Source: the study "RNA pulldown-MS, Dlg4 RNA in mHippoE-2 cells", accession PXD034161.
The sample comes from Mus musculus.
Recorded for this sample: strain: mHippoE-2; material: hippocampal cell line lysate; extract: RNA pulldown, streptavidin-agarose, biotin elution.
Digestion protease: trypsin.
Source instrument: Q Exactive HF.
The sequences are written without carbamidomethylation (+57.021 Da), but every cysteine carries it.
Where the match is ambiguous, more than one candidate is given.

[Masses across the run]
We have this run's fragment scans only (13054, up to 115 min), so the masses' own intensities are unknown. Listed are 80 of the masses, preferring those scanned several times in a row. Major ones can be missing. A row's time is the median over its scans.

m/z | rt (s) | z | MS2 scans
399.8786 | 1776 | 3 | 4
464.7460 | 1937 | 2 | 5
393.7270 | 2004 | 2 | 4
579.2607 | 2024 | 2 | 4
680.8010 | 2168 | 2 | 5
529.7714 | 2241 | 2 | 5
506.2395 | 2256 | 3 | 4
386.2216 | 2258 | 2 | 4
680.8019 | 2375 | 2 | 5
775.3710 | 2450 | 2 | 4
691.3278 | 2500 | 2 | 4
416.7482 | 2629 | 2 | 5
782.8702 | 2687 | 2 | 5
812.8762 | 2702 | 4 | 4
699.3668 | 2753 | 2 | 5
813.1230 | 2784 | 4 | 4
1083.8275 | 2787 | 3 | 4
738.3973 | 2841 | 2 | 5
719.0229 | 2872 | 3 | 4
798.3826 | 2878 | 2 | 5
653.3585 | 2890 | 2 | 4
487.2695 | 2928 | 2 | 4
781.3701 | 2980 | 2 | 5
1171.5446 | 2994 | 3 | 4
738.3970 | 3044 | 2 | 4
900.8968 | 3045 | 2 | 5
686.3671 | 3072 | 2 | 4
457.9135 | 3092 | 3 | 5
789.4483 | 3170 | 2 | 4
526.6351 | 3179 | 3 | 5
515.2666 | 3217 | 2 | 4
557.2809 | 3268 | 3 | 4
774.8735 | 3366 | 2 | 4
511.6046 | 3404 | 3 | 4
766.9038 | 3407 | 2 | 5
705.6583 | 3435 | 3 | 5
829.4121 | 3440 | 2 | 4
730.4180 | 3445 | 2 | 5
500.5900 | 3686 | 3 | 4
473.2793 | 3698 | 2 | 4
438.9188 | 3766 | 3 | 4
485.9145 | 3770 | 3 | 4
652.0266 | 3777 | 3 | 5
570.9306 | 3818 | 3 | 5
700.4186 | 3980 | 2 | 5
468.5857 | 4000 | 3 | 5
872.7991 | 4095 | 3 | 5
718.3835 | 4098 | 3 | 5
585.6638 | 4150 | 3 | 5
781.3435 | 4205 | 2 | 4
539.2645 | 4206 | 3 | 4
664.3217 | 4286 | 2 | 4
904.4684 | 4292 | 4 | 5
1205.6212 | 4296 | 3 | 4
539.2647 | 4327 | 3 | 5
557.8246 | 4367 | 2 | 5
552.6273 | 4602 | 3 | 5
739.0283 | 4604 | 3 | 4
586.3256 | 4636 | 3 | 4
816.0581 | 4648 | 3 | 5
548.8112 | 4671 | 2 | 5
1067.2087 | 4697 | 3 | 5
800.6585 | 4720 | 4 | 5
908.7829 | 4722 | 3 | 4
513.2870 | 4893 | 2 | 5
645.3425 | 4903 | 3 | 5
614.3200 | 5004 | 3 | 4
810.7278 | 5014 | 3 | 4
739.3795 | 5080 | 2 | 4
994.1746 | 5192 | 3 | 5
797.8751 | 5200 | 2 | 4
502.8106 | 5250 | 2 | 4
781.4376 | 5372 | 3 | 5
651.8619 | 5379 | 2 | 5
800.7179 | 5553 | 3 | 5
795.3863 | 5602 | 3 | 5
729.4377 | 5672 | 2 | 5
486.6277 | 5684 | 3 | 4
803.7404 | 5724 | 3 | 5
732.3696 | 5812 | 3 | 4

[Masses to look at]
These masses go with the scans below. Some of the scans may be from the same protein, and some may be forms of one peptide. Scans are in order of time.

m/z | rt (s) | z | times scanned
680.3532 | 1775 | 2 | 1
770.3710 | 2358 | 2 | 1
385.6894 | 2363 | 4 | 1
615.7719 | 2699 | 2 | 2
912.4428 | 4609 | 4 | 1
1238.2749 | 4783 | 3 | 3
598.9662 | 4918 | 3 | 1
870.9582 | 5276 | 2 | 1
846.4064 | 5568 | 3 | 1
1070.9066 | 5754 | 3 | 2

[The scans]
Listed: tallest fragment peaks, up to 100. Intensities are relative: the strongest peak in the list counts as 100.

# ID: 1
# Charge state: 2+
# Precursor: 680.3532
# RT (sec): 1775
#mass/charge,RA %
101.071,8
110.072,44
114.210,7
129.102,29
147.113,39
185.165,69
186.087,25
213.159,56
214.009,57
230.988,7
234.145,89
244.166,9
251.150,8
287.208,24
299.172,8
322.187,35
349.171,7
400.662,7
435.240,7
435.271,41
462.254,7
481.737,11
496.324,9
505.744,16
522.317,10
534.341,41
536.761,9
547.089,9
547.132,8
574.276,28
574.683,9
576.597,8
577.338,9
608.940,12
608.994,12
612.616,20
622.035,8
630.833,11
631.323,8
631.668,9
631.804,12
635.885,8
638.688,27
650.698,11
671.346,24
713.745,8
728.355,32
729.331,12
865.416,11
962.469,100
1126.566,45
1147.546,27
Best hit: VLGQPHHELDSK
P(correct): 0.99
Peak labels:
- 147.113: y1
- 234.145: y2
- 349.171: y3
- 462.254: y4
- 728.355: y6
- 865.416: y7
- 962.469: y8
- 481.737: y8^2
- 1147.546: y10
- 574.276: y10^2
- 213.159: b2
- 1126.566: b10
- 129.102: y1-18
- 536.761: y9-18^2
- 185.165: a2
- 671.346: parent-18^2
- 186.087: internal-GQ
- 299.172: internal-LGQ
- 729.331: internal-PHHELD
- 101.071: imm(Q)
- 110.072: imm(H)

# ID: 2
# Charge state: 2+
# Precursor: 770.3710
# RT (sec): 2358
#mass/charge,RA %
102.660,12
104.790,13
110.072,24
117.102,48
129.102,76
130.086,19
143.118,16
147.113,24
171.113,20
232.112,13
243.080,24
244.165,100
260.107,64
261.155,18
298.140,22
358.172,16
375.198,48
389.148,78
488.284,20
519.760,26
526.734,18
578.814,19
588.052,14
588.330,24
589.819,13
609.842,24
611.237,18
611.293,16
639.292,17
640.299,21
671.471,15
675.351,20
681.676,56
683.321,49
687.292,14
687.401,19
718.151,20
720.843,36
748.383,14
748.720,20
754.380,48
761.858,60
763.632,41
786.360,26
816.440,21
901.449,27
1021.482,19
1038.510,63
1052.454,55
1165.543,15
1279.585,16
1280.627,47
Best hit: VCEIHFHEINNK
P(correct): 0.99
Peak labels:
- 147.113: y1
- 261.155: y2
- 375.198: y3
- 488.284: y4
- 754.380: y6
- 901.449: y7
- 1038.510: y8
- 519.760: y8^2
- 1280.627: y10
- 720.843: y11^2
- 260.107: b2
- 389.148: b3
- 639.292: b5
- 786.360: b6
- 1052.454: b8
- 526.734: b8^2
- 1165.543: b9
- 1279.585: b10
- 640.299: b10^2
- 129.102: y1-18
- 130.086: y1-17
- 358.172: y3-17
- 1021.482: y8-17
- 232.112: a2
- 611.293: a5
- 761.858: parent-17^2
- 110.072: imm(H)

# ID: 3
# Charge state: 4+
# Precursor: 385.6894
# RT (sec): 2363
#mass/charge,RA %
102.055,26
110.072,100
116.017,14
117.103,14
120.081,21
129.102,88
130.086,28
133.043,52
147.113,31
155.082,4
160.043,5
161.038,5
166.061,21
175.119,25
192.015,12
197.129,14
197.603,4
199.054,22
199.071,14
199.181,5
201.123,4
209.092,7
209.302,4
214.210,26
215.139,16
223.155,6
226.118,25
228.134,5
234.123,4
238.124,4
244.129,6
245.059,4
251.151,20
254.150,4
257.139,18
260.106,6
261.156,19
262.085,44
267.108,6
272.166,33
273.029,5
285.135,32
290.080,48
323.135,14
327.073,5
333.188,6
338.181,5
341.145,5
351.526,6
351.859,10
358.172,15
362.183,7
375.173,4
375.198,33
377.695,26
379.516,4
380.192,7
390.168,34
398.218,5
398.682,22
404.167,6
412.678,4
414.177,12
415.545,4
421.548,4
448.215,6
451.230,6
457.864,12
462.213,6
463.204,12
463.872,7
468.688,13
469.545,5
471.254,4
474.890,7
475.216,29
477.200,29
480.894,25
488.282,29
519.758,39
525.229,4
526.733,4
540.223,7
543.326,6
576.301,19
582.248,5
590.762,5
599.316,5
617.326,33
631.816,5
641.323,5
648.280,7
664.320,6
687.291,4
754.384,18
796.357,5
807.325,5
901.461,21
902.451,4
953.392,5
The same neutral mass as scan 2, in a different charge state and at about the same time. The peaks in common include scan 2's b2, b8^2, y1, y2, y3, y4, y6 and y8^2.
Best hit: VCEIHFHEINNK
P(correct): 0.99
Peak labels:
- 147.113: y1
- 261.156: y2
- 375.198: y3
- 488.282: y4
- 617.326: y5
- 754.384: y6
- 377.695: y6^2
- 451.230: y7^2
- 519.758: y8^2
- 576.301: y9^2
- 480.894: y11^3
- 260.106: b2
- 462.213: b7^2
- 526.733: b8^2
- 129.102: y1-18
- 130.086: y1-17
- 244.129: y2-17
- 358.172: y3-17
- 471.254: y4-17
- 599.316: y5-18
- 631.816: y10-18^2
- 362.183: internal-EIH-18
- 380.192: internal-EIH
- 398.218: internal-IHF
- 414.177: internal-FHE
- 540.223: internal-CEIH
- 102.055: imm(E)
- 110.072: imm(H)
- 120.081: imm(F)
- 133.043: imm(C(cam))

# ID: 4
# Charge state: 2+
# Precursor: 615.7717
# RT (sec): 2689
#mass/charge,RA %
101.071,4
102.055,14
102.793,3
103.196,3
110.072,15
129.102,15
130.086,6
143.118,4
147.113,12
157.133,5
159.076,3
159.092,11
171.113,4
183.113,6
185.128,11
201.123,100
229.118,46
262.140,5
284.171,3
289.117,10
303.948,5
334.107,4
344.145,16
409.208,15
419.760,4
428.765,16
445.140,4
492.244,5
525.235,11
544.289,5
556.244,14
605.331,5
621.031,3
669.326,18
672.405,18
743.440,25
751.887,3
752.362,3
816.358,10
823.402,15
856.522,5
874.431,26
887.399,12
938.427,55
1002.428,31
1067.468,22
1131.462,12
Best hit: VEDAM[+15.9949]LM[+15.9949]FDK
P(correct): 0.99
Peak labels:
- 147.113: y1
- 262.140: y2
- 409.208: y3
- 556.244: y4
- 669.326: y5
- 816.358: y6
- 887.399: y7
- 1002.428: y8
- 1131.462: y9
- 229.118: b2
- 344.145: b3
- 129.102: y1-18
- 130.086: y1-17
- 492.244: y4-64
- 605.331: y5-64
- 752.362: y6-64
- 823.402: y7-64
- 938.427: y8-64
- 1067.468: y9-64
- 201.123: a2
- 334.107: internal-DAM[+15.9949]
- 102.055: imm(E)

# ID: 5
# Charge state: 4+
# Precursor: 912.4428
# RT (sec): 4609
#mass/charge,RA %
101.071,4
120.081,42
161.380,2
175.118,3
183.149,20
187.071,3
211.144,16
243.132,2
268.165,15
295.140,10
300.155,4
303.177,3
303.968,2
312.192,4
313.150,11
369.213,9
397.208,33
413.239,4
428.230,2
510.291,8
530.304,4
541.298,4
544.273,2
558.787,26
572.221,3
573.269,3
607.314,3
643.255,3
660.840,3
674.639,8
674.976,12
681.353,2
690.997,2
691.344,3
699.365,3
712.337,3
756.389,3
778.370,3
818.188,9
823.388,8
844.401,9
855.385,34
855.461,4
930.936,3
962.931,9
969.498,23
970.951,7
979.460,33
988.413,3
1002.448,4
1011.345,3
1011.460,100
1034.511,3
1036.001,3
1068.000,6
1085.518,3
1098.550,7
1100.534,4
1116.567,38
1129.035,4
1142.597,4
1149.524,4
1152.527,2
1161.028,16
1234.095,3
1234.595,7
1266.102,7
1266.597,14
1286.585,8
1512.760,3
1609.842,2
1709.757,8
Best hit: TPITQGTGVNFPIGEIPSQPYYHDM[+15.9949]NSGVNLQR
P(correct): 0.98
Peak labels:
- 175.118: y1
- 303.177: y2
- 530.304: y4
- 1034.511: y9
- 1149.524: y10
- 1286.585: y11
- 1709.757: y14
- 855.385: y14^2
- 962.931: y16^2
- 1011.460: y17^2
- 674.639: y17^3
- 1068.000: y18^2
- 712.337: y18^3
- 1161.028: y20^2
- 1266.102: y22^2
- 844.401: y22^3
- 312.192: b3
- 413.239: b4
- 541.298: b5
- 699.365: b7
- 756.389: b8
- 855.461: b9
- 969.498: b10
- 1116.567: b11
- 1512.760: b15
- 823.388: y14-64^2
- 930.936: y16-64^2
- 979.460: y17-64^2
- 1002.448: y17-18^2
- 1036.001: y18-64^2
- 1129.035: y20-64^2
- 1152.527: y20-17^2
- 1234.095: y22-64^2
- 681.353: b7-18
- 1098.550: b11-18
- 183.149: internal-PI-28
- 187.071: internal-GE
- 211.144: internal-PI
- 243.132: internal-EI
- 268.165: internal-PIG
- 295.140: internal-PSQ-18
- 300.155: internal-IGE
- 313.150: internal-PSQ
- 397.208: internal-PIGE
- 510.291: internal-PIGEI
- 573.269: internal-PSQPY
- 101.071: imm(Q)
- 120.081: imm(F)
- 674.976: y17^3 13C
- 1234.595: y22-64^2 13C
- 1266.597: y22^2 13C

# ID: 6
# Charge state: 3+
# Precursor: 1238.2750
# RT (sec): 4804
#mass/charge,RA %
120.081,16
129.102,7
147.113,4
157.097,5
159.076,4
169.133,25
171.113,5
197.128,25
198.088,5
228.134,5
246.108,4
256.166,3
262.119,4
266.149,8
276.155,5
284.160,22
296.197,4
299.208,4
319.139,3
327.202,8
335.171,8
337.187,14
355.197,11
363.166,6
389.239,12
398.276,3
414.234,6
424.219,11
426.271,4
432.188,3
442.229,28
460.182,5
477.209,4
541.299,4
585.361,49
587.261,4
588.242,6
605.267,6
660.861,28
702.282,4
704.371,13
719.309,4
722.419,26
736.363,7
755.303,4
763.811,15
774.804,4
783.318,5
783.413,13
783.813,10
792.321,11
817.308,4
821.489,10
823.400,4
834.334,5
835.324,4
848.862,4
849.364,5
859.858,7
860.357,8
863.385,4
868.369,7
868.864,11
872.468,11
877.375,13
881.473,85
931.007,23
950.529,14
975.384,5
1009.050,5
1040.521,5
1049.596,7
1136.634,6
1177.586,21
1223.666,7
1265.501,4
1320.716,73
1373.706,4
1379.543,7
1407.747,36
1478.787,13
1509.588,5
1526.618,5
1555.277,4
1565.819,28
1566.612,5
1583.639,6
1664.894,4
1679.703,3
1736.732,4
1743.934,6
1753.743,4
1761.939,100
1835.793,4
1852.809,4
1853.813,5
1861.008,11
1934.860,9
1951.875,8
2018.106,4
Best hit: no peptide assigned

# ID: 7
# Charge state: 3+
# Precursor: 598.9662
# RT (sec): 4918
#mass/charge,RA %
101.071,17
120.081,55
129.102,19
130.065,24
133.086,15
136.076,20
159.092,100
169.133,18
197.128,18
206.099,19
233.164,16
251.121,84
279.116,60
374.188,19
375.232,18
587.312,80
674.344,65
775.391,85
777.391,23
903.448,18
Best hit: MFIGGLSWQTSPDSLR
P(correct): 0.90
Peak labels:
- 375.232: y3
- 587.312: y5
- 674.344: y6
- 775.391: y7
- 903.448: y8
- 279.116: b2
- 374.188: b3-18
- 251.121: a2
- 101.071: imm(Q)
- 120.081: imm(F)
- 159.092: imm(W)

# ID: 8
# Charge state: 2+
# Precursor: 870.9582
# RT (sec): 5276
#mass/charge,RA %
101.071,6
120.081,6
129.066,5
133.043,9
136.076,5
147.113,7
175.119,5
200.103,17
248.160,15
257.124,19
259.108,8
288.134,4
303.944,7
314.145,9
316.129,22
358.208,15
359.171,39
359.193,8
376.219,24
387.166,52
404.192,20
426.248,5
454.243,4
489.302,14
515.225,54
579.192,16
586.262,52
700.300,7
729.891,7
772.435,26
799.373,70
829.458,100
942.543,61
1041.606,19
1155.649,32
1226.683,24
Best hit: [-17.0265]-QFGAQANVIGPWIQTK
P(correct): 0.99
Peak labels:
- 147.113: y1
- 248.160: y2
- 376.219: y3
- 489.302: y4
- 772.435: y6
- 829.458: y7
- 942.543: y8
- 1041.606: y9
- 1155.649: y10
- 1226.683: y11
- 259.108: b2
- 316.129: b3
- 387.166: b4
- 515.225: b5
- 586.262: b6
- 700.300: b7
- 799.373: b8
- 358.208: y3-18
- 359.193: y3-17
- 288.134: a3
- 359.171: a4
- 129.066: internal-GA
- 200.103: internal-AQ
- 257.124: internal-GAQ
- 314.145: internal-QAN
- 404.192: internal-FGAQ
- 454.243: internal-IGPW
- 101.071: imm(Q)
- 120.081: imm(F)

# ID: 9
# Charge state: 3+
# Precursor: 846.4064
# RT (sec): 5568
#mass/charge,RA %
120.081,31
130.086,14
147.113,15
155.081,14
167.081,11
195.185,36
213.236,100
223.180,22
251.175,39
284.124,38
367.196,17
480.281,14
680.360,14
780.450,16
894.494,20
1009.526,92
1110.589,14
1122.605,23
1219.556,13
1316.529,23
Best hit: GPELGPETSM[+15.9949]EGDVLDTLEALGYK
P(correct): 0.90
Peak labels:
- 147.113: y1
- 367.196: y3
- 480.281: y4
- 680.360: y6
- 894.494: y8
- 1009.526: y9
- 1122.605: y10
- 155.081: b2
- 284.124: b3
- 1316.529: b13
- 130.086: y1-17

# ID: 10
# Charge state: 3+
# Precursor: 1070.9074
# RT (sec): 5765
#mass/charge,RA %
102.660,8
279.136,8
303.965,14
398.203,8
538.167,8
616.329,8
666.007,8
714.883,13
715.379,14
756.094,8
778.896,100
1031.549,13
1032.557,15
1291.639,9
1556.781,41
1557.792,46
Best hit: TPPPPSPLPFPTQAILPPAPSSYFSHPTIR
P(correct): 0.60
Also possible: something else (prob. 0.40)
Peak labels:
- 1291.639: y11
- 1556.781: y14
- 778.896: y14^2
- 1031.549: b10
- 398.203: internal-PTQA
- 1032.557: b10 13C
- 1557.792: y14 13C

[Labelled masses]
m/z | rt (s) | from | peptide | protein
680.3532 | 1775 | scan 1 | VLGQPHHELDSK | Msi2
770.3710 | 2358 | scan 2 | VCEIHFHEINNK | Msi2 (or a close relative)
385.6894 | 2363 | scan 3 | VCEIHFHEINNK | Msi2 (or a close relative)
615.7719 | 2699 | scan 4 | VEDAM[+15.9949]LM[+15.9949]FDK | Msi2
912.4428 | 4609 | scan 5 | TPITQGTGVNFPIGEIPSQPYYHDM[+15.9949]NSGVNLQR | Nfib
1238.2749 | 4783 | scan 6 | no label | -
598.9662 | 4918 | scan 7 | MFIGGLSWQTSPDSLR | Msi2
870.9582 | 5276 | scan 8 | [-17.0265]-QFGAQANVIGPWIQTK | Actn1
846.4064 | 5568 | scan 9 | GPELGPETSM[+15.9949]EGDVLDTLEALGYK | Fam98b
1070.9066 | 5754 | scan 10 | TPPPPSPLPFPTQAILPPAPSSYFSHPTIR (uncertain) | Nfib, if the peptide is right

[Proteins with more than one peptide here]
- Scans 1, 2, 3, 4 and 7: 4 peptides of RNA-binding protein Musashi homolog 2 (Msi2, Q920Q6). These scans cover residues 23-38, 78-89, 136-145 and 167-178 of its 346 residues. 1 of the peptides could also come from a close relative.